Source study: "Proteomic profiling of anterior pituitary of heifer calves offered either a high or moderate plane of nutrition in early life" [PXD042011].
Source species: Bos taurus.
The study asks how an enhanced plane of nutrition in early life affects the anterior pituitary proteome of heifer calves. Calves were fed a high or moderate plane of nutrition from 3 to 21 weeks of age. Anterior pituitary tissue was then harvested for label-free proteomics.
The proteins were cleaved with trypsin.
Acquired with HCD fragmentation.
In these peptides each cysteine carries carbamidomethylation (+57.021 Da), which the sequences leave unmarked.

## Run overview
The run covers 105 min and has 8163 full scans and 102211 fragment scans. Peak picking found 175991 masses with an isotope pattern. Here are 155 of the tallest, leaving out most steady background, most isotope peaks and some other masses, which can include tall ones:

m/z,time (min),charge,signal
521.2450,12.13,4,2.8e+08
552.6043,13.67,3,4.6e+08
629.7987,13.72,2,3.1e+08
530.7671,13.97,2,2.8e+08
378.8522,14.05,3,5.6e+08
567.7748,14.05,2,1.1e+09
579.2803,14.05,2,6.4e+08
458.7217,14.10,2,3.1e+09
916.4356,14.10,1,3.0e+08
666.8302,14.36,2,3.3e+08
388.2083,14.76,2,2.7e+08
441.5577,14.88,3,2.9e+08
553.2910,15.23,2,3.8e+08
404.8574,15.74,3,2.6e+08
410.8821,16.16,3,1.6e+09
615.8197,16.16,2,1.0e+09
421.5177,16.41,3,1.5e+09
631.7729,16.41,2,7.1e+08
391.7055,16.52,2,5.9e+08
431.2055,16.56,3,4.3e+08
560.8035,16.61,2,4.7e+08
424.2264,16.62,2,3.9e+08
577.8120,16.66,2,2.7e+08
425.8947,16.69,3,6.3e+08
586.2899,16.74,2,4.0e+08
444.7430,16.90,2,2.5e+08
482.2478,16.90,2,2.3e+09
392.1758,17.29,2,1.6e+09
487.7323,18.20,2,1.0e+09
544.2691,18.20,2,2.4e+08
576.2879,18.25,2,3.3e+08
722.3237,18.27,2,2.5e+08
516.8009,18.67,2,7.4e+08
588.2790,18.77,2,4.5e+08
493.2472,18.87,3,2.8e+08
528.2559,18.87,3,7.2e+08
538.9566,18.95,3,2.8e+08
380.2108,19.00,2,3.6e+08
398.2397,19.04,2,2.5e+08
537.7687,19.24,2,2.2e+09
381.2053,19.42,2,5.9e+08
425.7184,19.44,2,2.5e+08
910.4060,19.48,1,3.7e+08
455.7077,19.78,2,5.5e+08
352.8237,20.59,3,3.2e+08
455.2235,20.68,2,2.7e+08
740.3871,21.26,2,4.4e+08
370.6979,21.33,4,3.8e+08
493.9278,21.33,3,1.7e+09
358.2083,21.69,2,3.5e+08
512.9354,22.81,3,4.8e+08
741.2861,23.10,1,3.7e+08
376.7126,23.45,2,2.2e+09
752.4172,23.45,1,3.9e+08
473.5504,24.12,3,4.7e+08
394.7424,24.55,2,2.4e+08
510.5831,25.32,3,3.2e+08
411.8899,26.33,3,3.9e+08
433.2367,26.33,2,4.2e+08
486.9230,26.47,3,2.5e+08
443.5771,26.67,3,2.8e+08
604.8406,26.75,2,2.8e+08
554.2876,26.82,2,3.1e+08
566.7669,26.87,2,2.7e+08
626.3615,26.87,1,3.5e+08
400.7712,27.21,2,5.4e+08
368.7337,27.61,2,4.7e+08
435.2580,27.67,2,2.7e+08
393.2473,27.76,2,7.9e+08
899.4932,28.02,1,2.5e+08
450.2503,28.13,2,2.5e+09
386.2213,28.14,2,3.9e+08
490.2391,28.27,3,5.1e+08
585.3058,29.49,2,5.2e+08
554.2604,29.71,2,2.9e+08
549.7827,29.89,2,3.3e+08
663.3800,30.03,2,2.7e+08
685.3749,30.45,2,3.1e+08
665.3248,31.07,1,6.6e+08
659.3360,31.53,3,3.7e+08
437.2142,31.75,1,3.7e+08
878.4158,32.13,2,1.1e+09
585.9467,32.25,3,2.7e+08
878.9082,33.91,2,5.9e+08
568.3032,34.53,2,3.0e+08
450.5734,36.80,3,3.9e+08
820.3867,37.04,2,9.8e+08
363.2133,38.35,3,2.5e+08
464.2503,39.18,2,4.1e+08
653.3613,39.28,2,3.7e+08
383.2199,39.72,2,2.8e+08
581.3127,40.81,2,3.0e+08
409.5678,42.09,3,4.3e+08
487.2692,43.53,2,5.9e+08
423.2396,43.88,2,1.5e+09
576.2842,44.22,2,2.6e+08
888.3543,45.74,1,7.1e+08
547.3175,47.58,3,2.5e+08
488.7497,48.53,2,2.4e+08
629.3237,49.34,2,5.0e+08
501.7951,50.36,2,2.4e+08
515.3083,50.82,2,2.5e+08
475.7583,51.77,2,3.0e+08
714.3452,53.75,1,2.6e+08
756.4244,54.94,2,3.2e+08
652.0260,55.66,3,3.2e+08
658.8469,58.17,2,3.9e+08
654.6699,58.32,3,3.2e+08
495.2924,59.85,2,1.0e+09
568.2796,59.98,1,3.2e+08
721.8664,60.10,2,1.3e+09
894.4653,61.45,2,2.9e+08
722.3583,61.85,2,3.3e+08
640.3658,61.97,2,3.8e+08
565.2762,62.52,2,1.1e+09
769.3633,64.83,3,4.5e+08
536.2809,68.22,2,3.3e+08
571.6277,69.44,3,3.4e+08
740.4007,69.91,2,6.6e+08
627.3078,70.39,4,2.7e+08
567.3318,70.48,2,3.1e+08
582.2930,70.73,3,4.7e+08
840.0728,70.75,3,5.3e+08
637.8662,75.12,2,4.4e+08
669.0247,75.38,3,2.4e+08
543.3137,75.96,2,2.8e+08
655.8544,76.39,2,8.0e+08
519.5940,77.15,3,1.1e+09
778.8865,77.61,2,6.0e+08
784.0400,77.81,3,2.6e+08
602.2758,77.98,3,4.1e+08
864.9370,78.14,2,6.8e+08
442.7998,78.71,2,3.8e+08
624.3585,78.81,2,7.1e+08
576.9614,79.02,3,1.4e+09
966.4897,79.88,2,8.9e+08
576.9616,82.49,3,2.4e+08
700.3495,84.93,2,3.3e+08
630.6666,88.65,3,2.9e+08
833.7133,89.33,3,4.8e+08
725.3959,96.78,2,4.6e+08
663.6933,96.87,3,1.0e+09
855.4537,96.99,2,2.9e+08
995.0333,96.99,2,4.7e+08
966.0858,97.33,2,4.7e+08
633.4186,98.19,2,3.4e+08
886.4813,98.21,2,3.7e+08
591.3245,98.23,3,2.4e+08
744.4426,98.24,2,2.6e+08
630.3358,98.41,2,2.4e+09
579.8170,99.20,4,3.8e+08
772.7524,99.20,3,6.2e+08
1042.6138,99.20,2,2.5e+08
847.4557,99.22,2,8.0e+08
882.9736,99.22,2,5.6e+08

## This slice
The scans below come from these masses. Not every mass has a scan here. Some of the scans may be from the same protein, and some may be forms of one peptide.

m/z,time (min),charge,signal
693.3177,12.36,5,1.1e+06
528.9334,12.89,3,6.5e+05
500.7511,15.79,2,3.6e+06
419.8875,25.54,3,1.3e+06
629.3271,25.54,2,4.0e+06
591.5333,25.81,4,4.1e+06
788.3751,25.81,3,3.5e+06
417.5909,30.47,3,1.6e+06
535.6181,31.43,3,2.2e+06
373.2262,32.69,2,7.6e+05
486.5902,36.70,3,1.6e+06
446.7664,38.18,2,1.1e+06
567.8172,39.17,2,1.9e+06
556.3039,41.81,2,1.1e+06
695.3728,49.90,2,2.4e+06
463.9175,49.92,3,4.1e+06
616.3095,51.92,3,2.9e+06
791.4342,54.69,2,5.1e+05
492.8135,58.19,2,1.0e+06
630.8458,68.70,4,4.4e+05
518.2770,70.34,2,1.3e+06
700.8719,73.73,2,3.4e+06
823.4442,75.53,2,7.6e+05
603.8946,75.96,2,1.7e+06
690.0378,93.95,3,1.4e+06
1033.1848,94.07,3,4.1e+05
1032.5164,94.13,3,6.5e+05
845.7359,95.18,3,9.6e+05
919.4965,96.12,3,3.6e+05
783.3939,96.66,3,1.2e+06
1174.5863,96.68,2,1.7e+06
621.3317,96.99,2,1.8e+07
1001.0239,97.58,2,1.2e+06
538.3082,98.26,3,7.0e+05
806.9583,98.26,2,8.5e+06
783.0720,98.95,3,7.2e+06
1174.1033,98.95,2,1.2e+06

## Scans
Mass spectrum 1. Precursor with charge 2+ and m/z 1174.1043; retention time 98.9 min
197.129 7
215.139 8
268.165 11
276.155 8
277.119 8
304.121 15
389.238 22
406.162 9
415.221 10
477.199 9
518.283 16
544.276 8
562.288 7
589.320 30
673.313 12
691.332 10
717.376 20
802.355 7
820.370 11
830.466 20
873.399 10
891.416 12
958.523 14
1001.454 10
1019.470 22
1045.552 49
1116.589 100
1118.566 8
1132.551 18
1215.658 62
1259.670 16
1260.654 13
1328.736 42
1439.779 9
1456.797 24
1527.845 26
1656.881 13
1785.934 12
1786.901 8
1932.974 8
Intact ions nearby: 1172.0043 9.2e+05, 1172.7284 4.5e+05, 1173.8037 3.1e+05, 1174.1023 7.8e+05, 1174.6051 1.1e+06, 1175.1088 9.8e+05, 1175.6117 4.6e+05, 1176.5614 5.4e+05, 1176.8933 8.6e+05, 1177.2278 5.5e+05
Rank 1: LTAEFEEAQLVASQLQAELEK - 99%
From: Ribosome binding protein 1 (RRBP1, F1MDC1)
Fragment matches: b2-H2O (197.129) | b2 (215.139) | b3-H2O (268.165) | y2 (276.155) | internal EF (277.119) | y3 (389.238) | internal EFE (406.162) | b4 (415.221) | internal AEFE (477.199) | y4 (518.283) | b5-H2O (544.276) | b5 (562.288) | y5 (589.320) | b6-H2O (673.313) | b6 (691.332) | y6 (717.376) | b7-H2O (802.355) | b7 (820.370) | y7 (830.466) | b8-H2O (873.399) | b8 (891.416) | y8 (958.523) | b9-H2O (1001.454) | b9 (1019.470) | y9 (1045.552) | y10 (1116.589) | b10 (1132.551) | y11 (1215.658) | y12 (1328.736) | y13-NH3 (1439.779) | y13 (1456.797) | y14 (1527.845) | y15 (1656.881) | y16 (1785.934) | y17 (1932.974)

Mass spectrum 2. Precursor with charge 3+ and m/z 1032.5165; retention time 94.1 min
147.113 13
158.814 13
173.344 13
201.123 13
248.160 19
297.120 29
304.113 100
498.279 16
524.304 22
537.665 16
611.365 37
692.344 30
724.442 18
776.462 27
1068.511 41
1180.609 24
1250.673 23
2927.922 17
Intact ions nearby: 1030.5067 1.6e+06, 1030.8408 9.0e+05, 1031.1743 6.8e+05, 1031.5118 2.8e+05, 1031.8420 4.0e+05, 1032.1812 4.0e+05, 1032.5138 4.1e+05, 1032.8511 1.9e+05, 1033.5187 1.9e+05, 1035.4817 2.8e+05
Rank 1: RNNIILNNLDLEDINDFGDDGSLYITK as its M+1 isotope - 90%
From: Follistatin-related protein 5 (FSTL5, G3N1L7)
Fragment matches: y1 (147.113) | y2 (248.160) | b4 (498.279) | y4 (524.304) | b5 (611.365) | b6 (724.442) | y10 (1068.511)

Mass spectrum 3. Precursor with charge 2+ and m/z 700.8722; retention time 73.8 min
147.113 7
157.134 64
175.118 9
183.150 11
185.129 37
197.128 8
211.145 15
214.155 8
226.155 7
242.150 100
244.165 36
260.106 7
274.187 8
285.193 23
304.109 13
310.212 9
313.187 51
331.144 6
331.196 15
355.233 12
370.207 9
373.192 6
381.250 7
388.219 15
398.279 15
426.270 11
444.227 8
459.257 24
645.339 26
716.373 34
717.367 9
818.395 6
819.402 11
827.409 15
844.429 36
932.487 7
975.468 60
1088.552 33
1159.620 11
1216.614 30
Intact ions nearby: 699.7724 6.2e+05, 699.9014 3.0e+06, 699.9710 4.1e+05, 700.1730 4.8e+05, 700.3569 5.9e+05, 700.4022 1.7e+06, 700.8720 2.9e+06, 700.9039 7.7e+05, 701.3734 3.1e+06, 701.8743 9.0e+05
Rank 1: ALGALMQAWAGSPK - 99%
From: D-3-phosphoglycerate dehydrogenase (PHGDH, Q5EAD2)
Fragment matches: y1 (147.113) | a2 (157.134) | b2 (185.129) | a3 (214.155) | y2-H2O (226.155) | b3 (242.150) | y2 (244.165) | internal MQ (260.106) | a4 (285.193) | b4 (313.187) | internal MQA (331.144) | y3 (331.196) | internal LGAL (355.233) | y4-H2O (370.207) | internal LMQ (373.192) | y4 (388.219) | a5 (398.279) | b5 (426.270) | internal ALMQ (444.227) | y5 (459.257) | y6 (645.339) | y7 (716.373) | y8-NH3 (827.409) | y8 (844.429) | y9 (975.468) | y10 (1088.552) | y12 (1216.614)

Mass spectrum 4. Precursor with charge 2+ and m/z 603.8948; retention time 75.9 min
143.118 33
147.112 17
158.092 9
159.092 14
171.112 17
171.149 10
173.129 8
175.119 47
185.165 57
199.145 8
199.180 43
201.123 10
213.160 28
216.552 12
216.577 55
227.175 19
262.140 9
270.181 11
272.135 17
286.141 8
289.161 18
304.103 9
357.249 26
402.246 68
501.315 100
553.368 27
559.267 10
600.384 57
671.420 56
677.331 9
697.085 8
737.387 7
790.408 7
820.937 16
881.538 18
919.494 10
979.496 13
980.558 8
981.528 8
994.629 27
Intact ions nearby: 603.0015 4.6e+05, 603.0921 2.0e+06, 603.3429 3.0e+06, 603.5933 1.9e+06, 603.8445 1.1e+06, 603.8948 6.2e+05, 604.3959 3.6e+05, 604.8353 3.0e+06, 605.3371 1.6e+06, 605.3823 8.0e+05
Rank 1: LVLSLQPVPLK - 99%
From: p125 (XPC, E1BDJ1)
Fragment matches: y1 (147.112) | a2 (185.165) | b2 (213.160) | y3 (357.249) | y5 (553.368) | y8 (881.538) | y9 (994.629)
Likely interfering peptide: KSDLDTVALLRPDGSAVAVVLNR, 4+, precursor 603.09. Ions: y1 (175.119) | y2 (289.161) | y3 (402.246) | y4 (501.315) | b5 (559.267) | y5 (600.384) | y6 (671.420)

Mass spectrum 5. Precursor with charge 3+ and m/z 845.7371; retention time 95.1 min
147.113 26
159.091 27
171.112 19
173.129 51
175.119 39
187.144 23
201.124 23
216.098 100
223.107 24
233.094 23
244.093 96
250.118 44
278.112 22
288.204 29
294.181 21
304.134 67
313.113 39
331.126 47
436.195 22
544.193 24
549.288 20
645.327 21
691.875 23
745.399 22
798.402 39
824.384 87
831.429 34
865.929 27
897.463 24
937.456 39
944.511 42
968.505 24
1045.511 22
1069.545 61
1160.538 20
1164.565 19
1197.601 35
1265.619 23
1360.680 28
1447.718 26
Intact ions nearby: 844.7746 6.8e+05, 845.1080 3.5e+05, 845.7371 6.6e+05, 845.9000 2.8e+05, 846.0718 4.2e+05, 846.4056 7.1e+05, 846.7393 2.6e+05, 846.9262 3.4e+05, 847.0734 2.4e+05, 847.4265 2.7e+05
Rank 1: TNTEDMLSQLHTNLLGSMLTCR - 90%
From: 3-oxoacyl-[acyl-carrier-protein] reductase (CBR4, A4IFA7)
Fragment matches: y1 (175.119) | b2 (216.098) | y3 (436.195) | b5-NH3 (544.193) | y4 (549.288) | y7 (824.384) | y15(2+) (865.929) | y8 (937.456) | y18(2+) (1045.511) | y20(2+) (1160.538) | y10 (1164.565) | y11 (1265.619)
Likely interfering peptide: DQSYQTAVLEDFFK, 2+, precursor 845.90. Ions: y1 (147.113) | b2 (244.093) | y2 (294.181) | b3 (331.126) | y6 (798.402) | y7 (897.463) | y8 (968.505) | y9 (1069.545) | y11 (1360.680)

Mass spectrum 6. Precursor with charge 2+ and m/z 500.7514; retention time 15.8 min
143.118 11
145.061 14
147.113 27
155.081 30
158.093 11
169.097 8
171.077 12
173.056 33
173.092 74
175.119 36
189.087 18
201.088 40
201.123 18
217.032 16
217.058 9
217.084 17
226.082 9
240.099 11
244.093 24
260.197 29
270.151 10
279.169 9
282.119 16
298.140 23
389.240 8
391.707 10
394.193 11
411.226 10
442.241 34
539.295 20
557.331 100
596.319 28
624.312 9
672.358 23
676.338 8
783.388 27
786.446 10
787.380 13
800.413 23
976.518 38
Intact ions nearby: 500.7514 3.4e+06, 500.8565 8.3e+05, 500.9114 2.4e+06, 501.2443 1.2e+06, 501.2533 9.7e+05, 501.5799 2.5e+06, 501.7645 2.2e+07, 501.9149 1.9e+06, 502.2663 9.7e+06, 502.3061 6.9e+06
Rank 1: AEQDPAELK - 99%
From: Ribosome binding protein 1 (RRBP1, F1MDC1)
Fragment matches: y1 (147.113) | internal PA (169.097) | a2 (173.092) | b2 (201.088) | internal QD (244.093) | y2 (260.197) | y5(2+) (279.169) | internal PAE (298.140) | y3 (389.240) | y7-H2O(2+) (391.707) | internal PAEL (411.226) | y5 (557.331) | y6 (672.358) | y7-NH3 (783.388) | y7 (800.413)

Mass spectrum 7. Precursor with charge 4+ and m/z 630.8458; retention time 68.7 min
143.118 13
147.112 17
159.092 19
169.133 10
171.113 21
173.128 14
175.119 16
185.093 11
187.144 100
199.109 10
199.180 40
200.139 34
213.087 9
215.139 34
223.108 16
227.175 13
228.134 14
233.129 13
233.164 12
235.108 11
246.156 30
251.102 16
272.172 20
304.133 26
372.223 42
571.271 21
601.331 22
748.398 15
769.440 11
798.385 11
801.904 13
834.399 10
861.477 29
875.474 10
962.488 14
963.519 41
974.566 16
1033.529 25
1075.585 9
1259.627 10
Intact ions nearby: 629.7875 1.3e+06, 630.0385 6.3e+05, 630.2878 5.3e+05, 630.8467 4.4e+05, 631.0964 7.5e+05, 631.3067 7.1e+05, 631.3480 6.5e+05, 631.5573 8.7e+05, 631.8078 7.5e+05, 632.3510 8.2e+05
Rank 1: TILEWEPKPINHVYTVQISPR - 60%
From: Tissue factor (F3, P30931), if the peptide is right
Fragment matches: imm W (159.092) | y1 (175.119) | a2 (187.144) | b2 (215.139) | y4-NH3(2+) (228.134) | y2 (272.172) | y8 (963.519)

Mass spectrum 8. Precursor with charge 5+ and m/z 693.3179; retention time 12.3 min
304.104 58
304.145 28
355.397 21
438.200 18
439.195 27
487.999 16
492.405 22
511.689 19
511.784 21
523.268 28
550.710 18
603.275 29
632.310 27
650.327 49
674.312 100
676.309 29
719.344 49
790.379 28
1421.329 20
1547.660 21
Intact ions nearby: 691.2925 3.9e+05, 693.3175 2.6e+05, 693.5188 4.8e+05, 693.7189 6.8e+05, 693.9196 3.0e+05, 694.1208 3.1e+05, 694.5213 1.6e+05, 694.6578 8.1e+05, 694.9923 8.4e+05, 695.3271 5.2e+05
Rank 1: ERSTEAPGGSSEAASHAPGKPSGGSGGEHASSGGAGGAR - 60%
From: p125 (XPC, E1BDJ1), if the peptide is right
Fragment matches: b5 (603.275) | y8 (632.310) | b6 (674.312) | y9 (719.344) | y10 (790.379)

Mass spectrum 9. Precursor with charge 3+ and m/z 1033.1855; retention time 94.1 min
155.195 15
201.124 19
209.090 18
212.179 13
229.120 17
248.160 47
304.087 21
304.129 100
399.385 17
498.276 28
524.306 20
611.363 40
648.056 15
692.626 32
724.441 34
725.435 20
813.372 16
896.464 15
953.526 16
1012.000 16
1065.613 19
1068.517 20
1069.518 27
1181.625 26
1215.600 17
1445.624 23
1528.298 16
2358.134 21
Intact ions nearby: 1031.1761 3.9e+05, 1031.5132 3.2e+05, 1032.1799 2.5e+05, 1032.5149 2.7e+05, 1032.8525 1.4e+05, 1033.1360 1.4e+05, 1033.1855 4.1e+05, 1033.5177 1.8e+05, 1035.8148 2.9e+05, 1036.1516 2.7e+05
Rank 1: RNNIILNNLDLEDINDFGDDGSLYITK as its M+3 isotope - 80%; alternatively RNNIILNN(+0.98)LDLEDINDFGDDGSLYITK as its M+2 isotope - 5%
From: Follistatin-related protein 5 (FSTL5, G3N1L7)
Fragment matches for the leading candidate: y2 (248.160) | b4 (498.276) | y4 (524.306) | b5 (611.363) | b6 (724.441) | y8 (896.464) | b9 (1065.613) | y10 (1068.517) | y10 iso1 (1069.518) | y11 (1215.600)

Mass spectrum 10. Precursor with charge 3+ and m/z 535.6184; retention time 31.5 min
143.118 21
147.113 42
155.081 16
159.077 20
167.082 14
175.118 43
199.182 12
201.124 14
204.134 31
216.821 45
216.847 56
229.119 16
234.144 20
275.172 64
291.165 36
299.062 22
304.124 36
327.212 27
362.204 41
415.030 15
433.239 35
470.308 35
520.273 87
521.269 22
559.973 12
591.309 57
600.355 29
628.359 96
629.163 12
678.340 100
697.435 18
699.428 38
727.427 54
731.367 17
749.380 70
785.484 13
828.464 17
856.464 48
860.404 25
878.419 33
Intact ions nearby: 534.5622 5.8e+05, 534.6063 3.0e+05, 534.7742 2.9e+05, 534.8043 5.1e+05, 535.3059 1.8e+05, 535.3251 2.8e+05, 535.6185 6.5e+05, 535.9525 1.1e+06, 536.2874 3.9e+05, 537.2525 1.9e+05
Rank 1: GLRPGFVEASASAAGSK - 99%
From: p125 (XPC, E1BDJ1)
Fragment matches: a2 (143.118) | y1 (147.113) | internal PG (155.081) | internal AS (159.077) | internal VE-CO (201.124) | internal VE (229.119) | y2 (234.144) | y3 (291.165) | b3 (327.212) | y4 (362.204) | y5 (433.239) | y6 (520.273) | y7 (591.309) | b6 (628.359) | y8 (678.340) | a7 (699.428) | b7 (727.427) | y9-H2O (731.367) | y9 (749.380) | b8 (856.464) | y10-H2O (860.404) | y10 (878.419)

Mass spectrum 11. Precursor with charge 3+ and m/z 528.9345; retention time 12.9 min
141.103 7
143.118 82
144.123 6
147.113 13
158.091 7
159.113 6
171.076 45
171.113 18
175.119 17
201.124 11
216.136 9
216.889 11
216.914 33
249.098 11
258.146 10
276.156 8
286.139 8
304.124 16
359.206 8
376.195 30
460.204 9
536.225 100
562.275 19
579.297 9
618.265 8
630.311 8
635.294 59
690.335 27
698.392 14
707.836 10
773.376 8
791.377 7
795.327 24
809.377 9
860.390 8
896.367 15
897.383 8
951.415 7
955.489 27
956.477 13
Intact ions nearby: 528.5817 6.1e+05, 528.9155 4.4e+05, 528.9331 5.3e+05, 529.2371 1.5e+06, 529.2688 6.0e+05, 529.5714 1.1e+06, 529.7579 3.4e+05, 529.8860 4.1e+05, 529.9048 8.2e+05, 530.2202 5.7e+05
Rank 1: GIDSKEPAERPEEK - 70%
From: Proline rich coiled-coil 2C (PRRC2C, G3X6B2), if the peptide is right
Fragment matches: a2 (143.118) | a2 iso1 (144.123) | y1 (147.113) | b2 (171.113) | a3 (258.146) | y2 (276.156) | b3 (286.139) | internal DSKE (460.204) | b6 (630.311) | y12(2+) (707.836) | y8 (955.489)

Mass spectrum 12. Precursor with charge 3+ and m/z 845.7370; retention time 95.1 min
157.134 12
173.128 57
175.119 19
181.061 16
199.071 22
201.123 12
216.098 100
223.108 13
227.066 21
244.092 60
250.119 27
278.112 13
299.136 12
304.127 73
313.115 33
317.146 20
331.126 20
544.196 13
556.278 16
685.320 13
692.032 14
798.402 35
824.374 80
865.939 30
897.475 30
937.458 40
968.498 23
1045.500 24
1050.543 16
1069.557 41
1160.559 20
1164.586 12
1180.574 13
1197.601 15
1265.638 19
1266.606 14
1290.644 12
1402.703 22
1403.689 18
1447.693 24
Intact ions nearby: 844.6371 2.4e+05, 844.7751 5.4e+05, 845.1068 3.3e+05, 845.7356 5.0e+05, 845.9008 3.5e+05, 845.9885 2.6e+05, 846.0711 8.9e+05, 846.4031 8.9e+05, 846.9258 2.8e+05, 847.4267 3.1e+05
Same precursor as scan 5 and at about the same time. Recurring here: that scan's b2, y1, y7, y8, y10, y11, y15(2+) and y20(2+).
Rank 1: TNTEDMLSQLHTNLLGSMLTCR - 99%
From: 3-oxoacyl-[acyl-carrier-protein] reductase (CBR4, A4IFA7)
Fragment matches: internal LS-CO (173.128) | y1 (175.119) | b2-NH3 (199.071) | internal LS (201.123) | b2 (216.098) | b3-H2O (299.136) | b3 (317.146) | y7 (824.374) | y15(2+) (865.939) | y8 (937.458) | y9 (1050.543) | y20(2+) (1160.559) | y10 (1164.586) | y11 (1265.638) | y12 (1402.703)
Likely interfering peptide: DQSYQTAVLEDFFK, 2+, precursor 845.90. Ions: b2 (244.092) | b3 (331.126) | y4 (556.278) | y5 (685.320) | y6 (798.402) | y7 (897.475) | y9 (1069.557)

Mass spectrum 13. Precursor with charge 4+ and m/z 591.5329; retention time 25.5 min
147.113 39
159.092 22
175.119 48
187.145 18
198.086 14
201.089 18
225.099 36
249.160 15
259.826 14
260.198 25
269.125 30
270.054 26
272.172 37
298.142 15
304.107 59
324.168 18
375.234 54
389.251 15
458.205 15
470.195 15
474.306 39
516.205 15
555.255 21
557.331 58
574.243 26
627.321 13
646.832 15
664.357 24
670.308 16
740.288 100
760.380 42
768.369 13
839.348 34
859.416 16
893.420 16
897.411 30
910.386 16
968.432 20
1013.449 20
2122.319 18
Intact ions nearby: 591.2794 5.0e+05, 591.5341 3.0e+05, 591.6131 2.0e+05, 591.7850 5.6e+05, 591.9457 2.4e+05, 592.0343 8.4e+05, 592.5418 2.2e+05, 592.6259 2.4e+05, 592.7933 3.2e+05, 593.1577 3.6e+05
Relative to scan 6, the neutral mass is about 1362.61 Da heavier. Recurring here: that scan's y1, y2 and y5.
Rank 1: SHVEDGDVAEAPRAEQDPAELK - 90%
From: Ribosome binding protein 1 (RRBP1, F1MDC1)
Fragment matches: y1 (147.113) | b2 (225.099) | y2 (260.198) | internal EAP (298.142) | b3 (324.168) | y5 (557.331) | y11(2+) (627.321) | b7 (740.288) | b8 (839.348) | b9 (910.386)

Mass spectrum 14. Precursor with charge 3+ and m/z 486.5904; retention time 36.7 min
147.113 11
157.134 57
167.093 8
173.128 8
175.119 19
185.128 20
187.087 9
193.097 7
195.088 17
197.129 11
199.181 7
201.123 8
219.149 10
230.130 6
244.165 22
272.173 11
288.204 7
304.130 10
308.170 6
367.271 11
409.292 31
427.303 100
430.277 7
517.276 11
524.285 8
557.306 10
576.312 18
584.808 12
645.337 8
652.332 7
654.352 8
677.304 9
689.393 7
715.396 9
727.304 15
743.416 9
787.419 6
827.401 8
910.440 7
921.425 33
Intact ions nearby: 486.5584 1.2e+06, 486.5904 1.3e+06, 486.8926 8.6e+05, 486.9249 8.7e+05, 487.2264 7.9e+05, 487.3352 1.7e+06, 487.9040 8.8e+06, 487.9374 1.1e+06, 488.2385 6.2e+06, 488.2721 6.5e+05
Rank 1: no peptide assigned

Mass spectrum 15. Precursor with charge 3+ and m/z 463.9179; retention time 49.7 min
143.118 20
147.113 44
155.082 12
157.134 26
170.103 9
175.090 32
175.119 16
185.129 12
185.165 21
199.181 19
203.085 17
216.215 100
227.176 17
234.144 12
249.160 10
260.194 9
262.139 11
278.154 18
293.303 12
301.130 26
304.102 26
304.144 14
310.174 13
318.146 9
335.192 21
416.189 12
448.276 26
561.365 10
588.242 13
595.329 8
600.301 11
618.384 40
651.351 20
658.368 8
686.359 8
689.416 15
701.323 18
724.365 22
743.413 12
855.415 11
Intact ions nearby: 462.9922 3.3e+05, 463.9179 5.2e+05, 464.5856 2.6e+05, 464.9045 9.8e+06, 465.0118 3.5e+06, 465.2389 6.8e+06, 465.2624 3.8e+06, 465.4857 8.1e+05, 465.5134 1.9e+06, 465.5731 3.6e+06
Rank 1: YHASELAGLITSK - 99%
From: Short/branched chain specific acyl-CoA dehydrogenase, mitochondrial (ACADSB, Q5EAD4)
Fragment matches: y1 (147.113) | y2 (234.144) | b2 (301.130) | y3 (335.192) | y4 (448.276) | y5 (561.365) | b5 (588.242) | y6 (618.384) | y7 (689.416) | b6 (701.323)

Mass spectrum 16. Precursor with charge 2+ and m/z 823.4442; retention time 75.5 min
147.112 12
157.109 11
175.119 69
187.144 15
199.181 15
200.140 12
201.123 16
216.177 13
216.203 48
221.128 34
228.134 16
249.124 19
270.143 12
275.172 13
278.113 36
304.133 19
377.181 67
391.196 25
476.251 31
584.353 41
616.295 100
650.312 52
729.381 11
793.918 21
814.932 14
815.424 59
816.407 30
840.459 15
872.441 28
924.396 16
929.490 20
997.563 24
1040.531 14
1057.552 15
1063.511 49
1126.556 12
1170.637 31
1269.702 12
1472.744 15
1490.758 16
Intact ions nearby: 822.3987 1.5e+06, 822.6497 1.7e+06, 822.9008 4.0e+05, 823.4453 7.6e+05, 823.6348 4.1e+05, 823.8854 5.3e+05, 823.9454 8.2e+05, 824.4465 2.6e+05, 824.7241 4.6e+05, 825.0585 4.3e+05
Rank 1: TFQVIQLSLPEDQK - 99%
From: Follistatin-related protein 5 (FSTL5, G3N1L7)
Fragment matches: y1 (147.112) | a2 (221.128) | b2 (249.124) | y2 (275.172) | b3 (377.181) | b4 (476.251) | y5 (616.295) | y6 (729.381) | parent-NH3(2+) (814.932) | y7 (816.407) | y8 (929.490) | y9-NH3 (1040.531) | y9 (1057.552) | y10 (1170.637) | y11 (1269.702)

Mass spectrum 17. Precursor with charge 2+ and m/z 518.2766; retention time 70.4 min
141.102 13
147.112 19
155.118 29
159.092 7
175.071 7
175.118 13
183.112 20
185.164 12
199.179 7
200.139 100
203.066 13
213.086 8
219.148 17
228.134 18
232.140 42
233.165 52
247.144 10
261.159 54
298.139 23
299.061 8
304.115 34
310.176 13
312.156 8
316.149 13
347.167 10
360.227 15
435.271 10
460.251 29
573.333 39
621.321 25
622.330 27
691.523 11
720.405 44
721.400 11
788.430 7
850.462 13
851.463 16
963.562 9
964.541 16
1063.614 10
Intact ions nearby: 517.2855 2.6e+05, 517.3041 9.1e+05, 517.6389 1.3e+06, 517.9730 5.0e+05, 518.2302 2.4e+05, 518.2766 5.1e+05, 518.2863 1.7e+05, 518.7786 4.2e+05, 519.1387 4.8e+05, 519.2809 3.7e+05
Rank 1: DSLFILDGR - 99%
From: Follistatin-related protein 5 (FSTL5, G3N1L7)
Fragment matches: a2 (175.071) | y1 (175.118) | b2 (203.066) | y2 (232.140) | b3-H2O (298.139) | b3 (316.149) | y3 (347.167) | y4 (460.251) | y5 (573.333) | y6 (720.405)

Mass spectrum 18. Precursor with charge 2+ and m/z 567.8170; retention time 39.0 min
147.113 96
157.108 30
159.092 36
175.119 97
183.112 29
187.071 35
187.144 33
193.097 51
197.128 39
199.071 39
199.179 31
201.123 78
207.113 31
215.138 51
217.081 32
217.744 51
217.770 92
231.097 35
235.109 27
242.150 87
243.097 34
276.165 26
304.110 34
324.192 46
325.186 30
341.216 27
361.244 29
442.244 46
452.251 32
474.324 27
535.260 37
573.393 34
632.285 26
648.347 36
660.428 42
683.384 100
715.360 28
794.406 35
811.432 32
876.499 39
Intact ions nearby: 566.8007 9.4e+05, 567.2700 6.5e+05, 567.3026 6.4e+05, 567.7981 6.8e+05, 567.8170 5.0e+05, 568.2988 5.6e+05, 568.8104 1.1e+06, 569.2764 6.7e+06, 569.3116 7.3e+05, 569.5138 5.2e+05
Rank 1: (-17.03)-QVLQLQASHK - 90%
From: Ribosome binding protein 1 (RRBP1, F1MDC1)
Fragment matches: y1 (147.113) | a2 (183.112) | b2-H2O (193.097) | b3 (324.192) | internal VLQ (341.216) | y4 (442.244) | b4 (452.251) | y6 (683.384)

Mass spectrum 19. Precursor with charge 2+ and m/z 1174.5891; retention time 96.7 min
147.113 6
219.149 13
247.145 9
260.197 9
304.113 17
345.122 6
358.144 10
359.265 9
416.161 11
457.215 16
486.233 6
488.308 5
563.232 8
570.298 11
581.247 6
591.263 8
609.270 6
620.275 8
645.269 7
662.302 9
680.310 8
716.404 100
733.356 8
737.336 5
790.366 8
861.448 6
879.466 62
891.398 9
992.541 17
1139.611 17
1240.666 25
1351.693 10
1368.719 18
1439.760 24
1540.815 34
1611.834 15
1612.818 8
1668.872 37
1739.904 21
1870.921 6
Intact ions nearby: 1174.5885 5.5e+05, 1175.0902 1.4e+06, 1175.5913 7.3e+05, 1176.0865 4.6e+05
Rank 1: FVSGSMAGATAQTFIYPMEVLK - 99%
From: Mitochondrial adenyl nucleotide antiporter SLC25A24 (SLC25A24, A5PJZ1)
Fragment matches: y1 (147.113) | a2 (219.149) | b2 (247.145) | y2 (260.197) | internal PME (358.144) | y3 (359.265) | internal PMEV (457.215) | y4 (488.308) | internal PMEVL (570.298) | b6-H2O (591.263) | b6 (609.270) | b7-H2O (662.302) | b7 (680.310) | y6 (716.404) | b8 (737.336) | b9-H2O (790.366) | y7-H2O (861.448) | y7 (879.466) | b10-H2O (891.398) | y8 (992.541) | y9 (1139.611) | y10 (1240.666) | y11-NH3 (1351.693) | y11 (1368.719) | y12 (1439.760) | y13 (1540.815) | y14 (1611.834) | y15 (1668.872) | y16 (1739.904) | y17 (1870.921)

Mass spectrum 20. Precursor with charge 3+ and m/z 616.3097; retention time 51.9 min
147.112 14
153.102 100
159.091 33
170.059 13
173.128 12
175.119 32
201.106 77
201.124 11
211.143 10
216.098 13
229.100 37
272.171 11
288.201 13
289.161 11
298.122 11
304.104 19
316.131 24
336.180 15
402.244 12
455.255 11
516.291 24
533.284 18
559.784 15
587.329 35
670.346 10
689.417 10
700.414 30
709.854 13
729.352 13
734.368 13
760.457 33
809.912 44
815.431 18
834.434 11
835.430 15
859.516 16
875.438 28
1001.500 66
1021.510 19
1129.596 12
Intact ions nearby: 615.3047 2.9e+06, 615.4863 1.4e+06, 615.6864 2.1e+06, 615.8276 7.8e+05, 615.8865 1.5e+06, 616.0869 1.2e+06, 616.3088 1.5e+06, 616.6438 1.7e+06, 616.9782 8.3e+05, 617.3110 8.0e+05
Rank 1: PMSLTGMKGEDLANINR - 99%
From: Alpha-2-antiplasmin (SERPINF2, P28800)
Fragment matches: internal SL-CO (173.128) | y1 (175.119) | a2 (201.106) | internal SL (201.124) | b2 (229.100) | y2 (289.161) | b3-H2O (298.122) | b3 (316.131) | y3 (402.244) | y4 (516.291) | y5 (587.329) | y6 (700.414) | y13(2+) (709.854) | y15(2+) (809.912) | y7 (815.431) | y16(2+) (875.438) | y9 (1001.500) | y10 (1129.596)

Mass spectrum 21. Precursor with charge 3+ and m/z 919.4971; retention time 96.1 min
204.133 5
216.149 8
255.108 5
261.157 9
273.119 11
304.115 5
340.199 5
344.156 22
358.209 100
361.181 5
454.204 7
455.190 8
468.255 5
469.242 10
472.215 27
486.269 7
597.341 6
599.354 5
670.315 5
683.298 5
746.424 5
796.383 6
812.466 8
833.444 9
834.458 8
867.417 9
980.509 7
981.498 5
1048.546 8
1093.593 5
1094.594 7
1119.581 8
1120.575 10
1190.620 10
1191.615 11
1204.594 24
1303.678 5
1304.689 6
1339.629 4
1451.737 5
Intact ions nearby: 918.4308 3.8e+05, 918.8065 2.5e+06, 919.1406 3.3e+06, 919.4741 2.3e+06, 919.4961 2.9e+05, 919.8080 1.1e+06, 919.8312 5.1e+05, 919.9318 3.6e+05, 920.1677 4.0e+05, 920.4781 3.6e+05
Rank 1: LFTHTIVPGQVLFVPDANFPSSTLR - 90%
From: Oxidation resistance protein 1 (NCOA7, F1MP72)
Fragment matches: b2 (261.157) | b11(2+) (597.341) | b7 (812.466) | b10 (1094.594) | y11 (1204.594) | y12 (1303.678) | y12 iso1 (1304.689)

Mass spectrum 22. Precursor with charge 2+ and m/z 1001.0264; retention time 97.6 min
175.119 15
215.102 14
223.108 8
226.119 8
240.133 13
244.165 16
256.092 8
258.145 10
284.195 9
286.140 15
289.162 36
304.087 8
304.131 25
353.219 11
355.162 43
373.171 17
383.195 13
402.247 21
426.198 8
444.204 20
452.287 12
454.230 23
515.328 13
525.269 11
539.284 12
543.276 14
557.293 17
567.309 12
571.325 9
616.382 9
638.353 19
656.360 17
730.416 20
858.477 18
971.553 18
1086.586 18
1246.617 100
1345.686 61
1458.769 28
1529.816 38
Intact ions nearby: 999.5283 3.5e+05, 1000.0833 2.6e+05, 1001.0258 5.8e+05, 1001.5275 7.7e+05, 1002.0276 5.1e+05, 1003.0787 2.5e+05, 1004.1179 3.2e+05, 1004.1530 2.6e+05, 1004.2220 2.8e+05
Rank 1: VDASVALVCDIQNTLINR - 99%
From: Short/branched chain specific acyl-CoA dehydrogenase, mitochondrial (ACADSB, Q5EAD4)
Fragment matches: y1 (175.119) | b2 (215.102) | a3 (258.145) | internal VAL (284.195) | b3 (286.140) | y2 (289.162) | b4-H2O (355.162) | b4 (373.171) | y3 (402.247) | b5-H2O (454.230) | y4 (515.328) | b6-H2O (525.269) | b6 (543.276) | y5 (616.382) | b7-H2O (638.353) | b7 (656.360) | y6 (730.416) | y7 (858.477) | y8 (971.553) | y9 (1086.586) | y10 (1246.617) | y11 (1345.686) | y12 (1458.769) | y13 (1529.816)

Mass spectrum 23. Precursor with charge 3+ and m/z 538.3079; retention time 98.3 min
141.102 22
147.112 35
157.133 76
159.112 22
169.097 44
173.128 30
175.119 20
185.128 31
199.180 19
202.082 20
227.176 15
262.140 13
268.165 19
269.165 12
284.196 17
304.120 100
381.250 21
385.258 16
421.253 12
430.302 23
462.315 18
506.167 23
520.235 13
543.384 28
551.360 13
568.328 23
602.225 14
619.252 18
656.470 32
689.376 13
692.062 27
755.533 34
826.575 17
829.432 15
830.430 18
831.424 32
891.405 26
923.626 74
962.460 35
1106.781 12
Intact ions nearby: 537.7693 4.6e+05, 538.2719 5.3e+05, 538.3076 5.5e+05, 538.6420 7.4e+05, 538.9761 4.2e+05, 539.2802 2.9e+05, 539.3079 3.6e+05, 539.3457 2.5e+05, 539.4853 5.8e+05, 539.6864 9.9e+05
Rank 1: NSGSCLAPAVIIGLLK - 99%
From: D-3-phosphoglycerate dehydrogenase (PHGDH, Q5EAD2)
Fragment matches: y1 (147.112) | b2 (202.082) | internal PAV (268.165) | internal AVI (284.196) | internal PAVI (381.250) | y4 (430.302) | y9(2+) (462.315) | b5 (506.167) | y5 (543.384) | b6-NH3 (602.225) | b6 (619.252) | y6 (656.470) | y7 (755.533) | y8 (826.575) | y9 (923.626)

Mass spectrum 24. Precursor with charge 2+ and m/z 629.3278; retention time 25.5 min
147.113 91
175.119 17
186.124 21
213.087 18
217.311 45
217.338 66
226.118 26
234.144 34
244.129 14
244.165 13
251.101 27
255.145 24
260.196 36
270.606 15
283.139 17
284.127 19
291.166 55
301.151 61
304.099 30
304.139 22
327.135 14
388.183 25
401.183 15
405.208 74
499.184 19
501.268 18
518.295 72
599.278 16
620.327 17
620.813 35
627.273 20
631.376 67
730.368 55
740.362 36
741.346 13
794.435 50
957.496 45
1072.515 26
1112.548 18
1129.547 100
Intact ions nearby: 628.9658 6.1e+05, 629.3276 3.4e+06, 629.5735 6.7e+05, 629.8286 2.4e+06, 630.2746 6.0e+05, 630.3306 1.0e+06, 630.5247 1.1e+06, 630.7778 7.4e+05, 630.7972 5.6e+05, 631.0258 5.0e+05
Rank 1: KGDYYIINGSK - 99%
From: Short/branched chain specific acyl-CoA dehydrogenase, mitochondrial (ACADSB, Q5EAD4)
Fragment matches: y1 (147.113) | b2 (186.124) | y2 (234.144) | b3-H2O (283.139) | b3-NH3 (284.127) | y3 (291.166) | b3 (301.151) | internal YY (327.135) | y4-NH3 (388.183) | y4 (405.208) | internal GDYY (499.184) | y5-NH3 (501.268) | y5 (518.295) | a5 (599.278) | parent-H2O(2+) (620.327) | parent-NH3(2+) (620.813) | b5 (627.273) | y6 (631.376) | b6 (740.362) | y7 (794.435) | y8 (957.496) | y9 (1072.515) | y10 (1129.547)

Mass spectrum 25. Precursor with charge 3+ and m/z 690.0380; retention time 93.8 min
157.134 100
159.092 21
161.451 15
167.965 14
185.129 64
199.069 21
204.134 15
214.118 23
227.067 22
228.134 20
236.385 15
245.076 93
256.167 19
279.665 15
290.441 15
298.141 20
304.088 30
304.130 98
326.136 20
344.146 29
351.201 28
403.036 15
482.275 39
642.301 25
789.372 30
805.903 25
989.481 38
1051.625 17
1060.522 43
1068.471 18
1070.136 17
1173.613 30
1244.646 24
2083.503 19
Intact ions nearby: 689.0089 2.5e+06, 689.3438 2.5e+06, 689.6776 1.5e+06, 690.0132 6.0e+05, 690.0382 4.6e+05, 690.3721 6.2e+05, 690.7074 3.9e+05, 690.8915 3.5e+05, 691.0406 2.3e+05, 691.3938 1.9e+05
Rank 1: ALAGVVNAQALASIFCPHTK - 90%
From: D-3-phosphoglycerate dehydrogenase (PHGDH, Q5EAD2)
Fragment matches: a2 (157.134) | b2 (185.129) | internal AGV (228.134) | b3 (256.167) | y4 (482.275) | y5 (642.301) | y6 (789.372) | y8 (989.481) | y9 (1060.522) | y10 (1173.613) | y11 (1244.646)

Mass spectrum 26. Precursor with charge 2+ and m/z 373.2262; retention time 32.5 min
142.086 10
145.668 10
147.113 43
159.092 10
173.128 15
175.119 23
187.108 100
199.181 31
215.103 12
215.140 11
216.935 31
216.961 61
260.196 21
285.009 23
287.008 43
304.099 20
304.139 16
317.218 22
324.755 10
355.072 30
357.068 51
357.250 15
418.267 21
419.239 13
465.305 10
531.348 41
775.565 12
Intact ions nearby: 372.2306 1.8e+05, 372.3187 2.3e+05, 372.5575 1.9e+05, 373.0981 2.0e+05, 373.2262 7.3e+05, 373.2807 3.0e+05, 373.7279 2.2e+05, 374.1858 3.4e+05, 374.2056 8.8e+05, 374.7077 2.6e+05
Rank 1: DVITGLK - 95%
From: NADPH oxidase 2 (CYBB, O46522)
Fragment matches: y1 (147.113) | a2 (187.108) | b2 (215.103) | y2 (260.196) | y3 (317.218) | y4 (418.267) | y5 (531.348)

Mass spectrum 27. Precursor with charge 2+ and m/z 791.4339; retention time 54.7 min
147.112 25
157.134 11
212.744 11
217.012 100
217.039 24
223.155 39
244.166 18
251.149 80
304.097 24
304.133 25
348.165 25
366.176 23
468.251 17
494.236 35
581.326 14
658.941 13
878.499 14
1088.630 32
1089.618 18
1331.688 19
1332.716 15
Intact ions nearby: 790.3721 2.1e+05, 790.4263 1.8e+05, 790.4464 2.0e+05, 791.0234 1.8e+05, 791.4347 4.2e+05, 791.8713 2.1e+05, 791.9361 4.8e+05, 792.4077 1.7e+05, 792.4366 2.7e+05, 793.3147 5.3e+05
Rank 1: HLDQPLPTVIGTYK - 99%
From: p125 (XPC, E1BDJ1)
Fragment matches: y1 (147.112) | a2 (223.155) | b2 (251.149) | b3-H2O (348.165) | b3 (366.176) | y4 (468.251) | b4 (494.236) | y5 (581.326) | y8 (878.499) | y10 (1088.630)

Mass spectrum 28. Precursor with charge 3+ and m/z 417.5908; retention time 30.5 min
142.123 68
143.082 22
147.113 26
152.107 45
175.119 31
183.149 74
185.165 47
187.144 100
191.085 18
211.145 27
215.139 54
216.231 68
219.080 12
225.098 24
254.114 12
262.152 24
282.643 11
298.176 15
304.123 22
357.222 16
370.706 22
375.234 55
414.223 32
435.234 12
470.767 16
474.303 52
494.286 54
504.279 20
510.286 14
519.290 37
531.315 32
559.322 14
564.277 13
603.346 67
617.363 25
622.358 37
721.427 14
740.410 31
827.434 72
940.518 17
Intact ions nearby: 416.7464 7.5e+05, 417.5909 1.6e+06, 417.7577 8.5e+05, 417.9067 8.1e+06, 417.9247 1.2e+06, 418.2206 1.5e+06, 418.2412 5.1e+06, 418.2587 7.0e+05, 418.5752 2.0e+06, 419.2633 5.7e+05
Rank 1: RSIHILPSSIK - 90%
From: Leucine-rich repeat protein SHOC-2 (SHOC2, A6QLV3)
Fragment matches: y1 (147.113) | b3 (357.222) | b4 (494.286) | y5 (531.315)
Likely interfering peptide: LTPLSHEVISR, 3+, precursor 417.91. Ions: y1 (175.119) | b2 (215.139) | y2 (262.152) | y3 (375.234) | y4 (474.303) | y5 (603.346) | y6 (740.410) | y7 (827.434) | y8 (940.518)

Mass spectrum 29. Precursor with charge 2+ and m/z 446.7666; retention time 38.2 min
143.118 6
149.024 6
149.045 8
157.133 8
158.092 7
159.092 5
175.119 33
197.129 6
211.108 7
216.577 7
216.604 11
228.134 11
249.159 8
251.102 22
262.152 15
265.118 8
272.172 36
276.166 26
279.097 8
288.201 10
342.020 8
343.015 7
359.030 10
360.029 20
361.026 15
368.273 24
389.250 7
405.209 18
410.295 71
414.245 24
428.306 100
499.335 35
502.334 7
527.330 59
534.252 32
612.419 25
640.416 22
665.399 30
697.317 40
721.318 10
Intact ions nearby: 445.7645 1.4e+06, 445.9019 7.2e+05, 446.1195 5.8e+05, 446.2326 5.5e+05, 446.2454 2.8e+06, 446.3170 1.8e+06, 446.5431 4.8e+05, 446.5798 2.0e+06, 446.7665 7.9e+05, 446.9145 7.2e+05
Rank 1: VQYITIR - 90%
From: Follistatin-related protein 5 (FSTL5, G3N1L7)
Fragment matches: y1-NH3 (158.092) | y1 (175.119) | b2-NH3 (211.108) | b2 (228.134) | y2 (288.201) | y3 (389.250) | y4 (502.334) | y5 (665.399)
Likely interfering peptide: RISGLIYEETR, 3+, precursor 446.25. Ions: y2 (276.166) | y3 (405.209) | b4 (414.245) | b5 (527.330) | y4 (534.252) | b6 (640.416) | y5 (697.317)

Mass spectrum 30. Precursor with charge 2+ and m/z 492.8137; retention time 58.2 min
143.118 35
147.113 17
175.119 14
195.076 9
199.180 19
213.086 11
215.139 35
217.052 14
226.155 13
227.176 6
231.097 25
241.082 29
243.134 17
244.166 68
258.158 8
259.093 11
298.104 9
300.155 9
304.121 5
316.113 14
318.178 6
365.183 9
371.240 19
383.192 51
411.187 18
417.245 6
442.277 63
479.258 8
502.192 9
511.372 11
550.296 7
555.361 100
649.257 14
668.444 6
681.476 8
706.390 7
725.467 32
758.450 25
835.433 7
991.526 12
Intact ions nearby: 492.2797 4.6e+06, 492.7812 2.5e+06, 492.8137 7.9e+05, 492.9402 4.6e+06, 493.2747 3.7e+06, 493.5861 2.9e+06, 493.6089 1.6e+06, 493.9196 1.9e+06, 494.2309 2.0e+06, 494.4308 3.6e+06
Rank 1: LLGSALALAR - 60%
From: NADPH oxidase 2 (CYBB, O46522), if the peptide is right
Fragment matches: y1 (175.119) | a2 (199.180) | b2 (227.176) | y8 (758.450)

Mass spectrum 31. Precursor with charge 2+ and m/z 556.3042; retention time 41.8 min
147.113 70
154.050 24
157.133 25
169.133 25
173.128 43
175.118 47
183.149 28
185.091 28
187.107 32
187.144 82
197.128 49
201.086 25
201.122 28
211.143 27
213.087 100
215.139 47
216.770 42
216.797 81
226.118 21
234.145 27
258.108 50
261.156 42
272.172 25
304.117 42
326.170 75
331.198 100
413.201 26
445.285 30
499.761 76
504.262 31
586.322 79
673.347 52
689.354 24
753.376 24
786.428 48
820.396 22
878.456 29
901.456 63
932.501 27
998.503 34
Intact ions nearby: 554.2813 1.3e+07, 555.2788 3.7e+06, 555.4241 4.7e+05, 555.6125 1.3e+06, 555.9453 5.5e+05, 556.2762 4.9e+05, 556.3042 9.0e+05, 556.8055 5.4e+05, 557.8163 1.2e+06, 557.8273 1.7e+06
Rank 1: LPDLSPVENK - 99%
From: Proline rich coiled-coil 2C (PRRC2C, G3X6B2)
Fragment matches: y1 (147.113) | a2 (183.149) | b2 (211.143) | y2 (261.156) | b3 (326.170) | internal PDLS (413.201) | y9(2+) (499.761) | y5 (586.322) | y6 (673.347) | y7 (786.428) | y8 (901.456) | y9 (998.503)

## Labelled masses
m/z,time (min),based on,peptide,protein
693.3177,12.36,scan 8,ERSTEAPGGSSEAASHAPGKPSGGSGGEHASSGGAGGAR (uncertain),"XPC, if the peptide is right"
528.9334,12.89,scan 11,GIDSKEPAERPEEK (uncertain),"PRRC2C, if the peptide is right"
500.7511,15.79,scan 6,AEQDPAELK,RRBP1
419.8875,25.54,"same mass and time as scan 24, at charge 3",KGDYYIINGSK,ACADSB
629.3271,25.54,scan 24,KGDYYIINGSK,ACADSB
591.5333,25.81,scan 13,SHVEDGDVAEAPRAEQDPAELK,RRBP1
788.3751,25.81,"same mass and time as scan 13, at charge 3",SHVEDGDVAEAPRAEQDPAELK,RRBP1
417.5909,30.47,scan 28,RSIHILPSSIK,SHOC2
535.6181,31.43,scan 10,GLRPGFVEASASAAGSK,XPC
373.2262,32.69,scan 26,DVITGLK,CYBB
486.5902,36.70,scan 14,unlabelled,-
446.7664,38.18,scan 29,VQYITIR,FSTL5
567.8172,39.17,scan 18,(-17.03)-QVLQLQASHK,RRBP1
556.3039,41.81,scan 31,LPDLSPVENK,PRRC2C
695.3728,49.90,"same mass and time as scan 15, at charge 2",YHASELAGLITSK,ACADSB
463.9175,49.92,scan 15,YHASELAGLITSK,ACADSB
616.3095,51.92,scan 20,PMSLTGMKGEDLANINR,SERPINF2
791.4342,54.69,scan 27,HLDQPLPTVIGTYK,XPC
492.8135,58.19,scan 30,LLGSALALAR (uncertain),"CYBB, if the peptide is right"
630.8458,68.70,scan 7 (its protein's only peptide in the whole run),TILEWEPKPINHVYTVQISPR (uncertain),"F3, if the peptide is right (rests on one peptide)"
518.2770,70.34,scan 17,DSLFILDGR,FSTL5
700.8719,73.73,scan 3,ALGALMQAWAGSPK,PHGDH
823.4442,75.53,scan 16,TFQVIQLSLPEDQK,FSTL5
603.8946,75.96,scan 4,LVLSLQPVPLK,XPC
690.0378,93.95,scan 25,ALAGVVNAQALASIFCPHTK,PHGDH
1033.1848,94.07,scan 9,RNNIILNNLDLEDINDFGDDGSLYITK as its M+3 isotope (uncertain),FSTL5
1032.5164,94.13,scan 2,RNNIILNNLDLEDINDFGDDGSLYITK as its M+1 isotope,FSTL5
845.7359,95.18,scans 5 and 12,TNTEDMLSQLHTNLLGSMLTCR,CBR4
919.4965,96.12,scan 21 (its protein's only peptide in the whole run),LFTHTIVPGQVLFVPDANFPSSTLR,NCOA7 (rests on one peptide)
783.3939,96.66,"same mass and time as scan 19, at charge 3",FVSGSMAGATAQTFIYPMEVLK,SLC25A24
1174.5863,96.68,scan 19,FVSGSMAGATAQTFIYPMEVLK,SLC25A24
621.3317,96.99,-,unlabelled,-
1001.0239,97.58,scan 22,VDASVALVCDIQNTLINR,ACADSB
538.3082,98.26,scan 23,NSGSCLAPAVIIGLLK,PHGDH
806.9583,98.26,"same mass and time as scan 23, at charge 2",NSGSCLAPAVIIGLLK,PHGDH
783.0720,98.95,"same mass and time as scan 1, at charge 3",LTAEFEEAQLVASQLQAELEK,RRBP1
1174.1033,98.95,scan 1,LTAEFEEAQLVASQLQAELEK,RRBP1

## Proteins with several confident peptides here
- Scans 1, 6, 13 and 18: 4 peptides of Ribosome binding protein 1 (RRBP1, F1MDC1). These scans cover residues 1017-1026, 1412-1433 and 1453-1473 of its 1551 residues.
- Scans 2, 9, 16, 17 and 29: 4 peptides of Follistatin-related protein 5 (FSTL5, G3N1L7). These scans cover residues 241-254, 284-310, 718-724 and 816-824 of its 847 residues.
- Scans 3, 23 and 25: 3 peptides of D-3-phosphoglycerate dehydrogenase (PHGDH, Q5EAD2). These scans cover residues 311-330, 338-351 and 365-380 of its 533 residues.
- Scans 4, 10 and 27: 3 peptides of p125 (XPC, E1BDJ1). These scans cover residues 308-318, 482-498 and 621-634 of its 928 residues. Scan 8 may belong here too.
- Scans 15, 22 and 24: 3 peptides of Short/branched chain specific acyl-CoA dehydrogenase, mitochondrial (ACADSB, Q5EAD4). These scans cover residues 131-148, 195-205 and 372-384 of its 432 residues.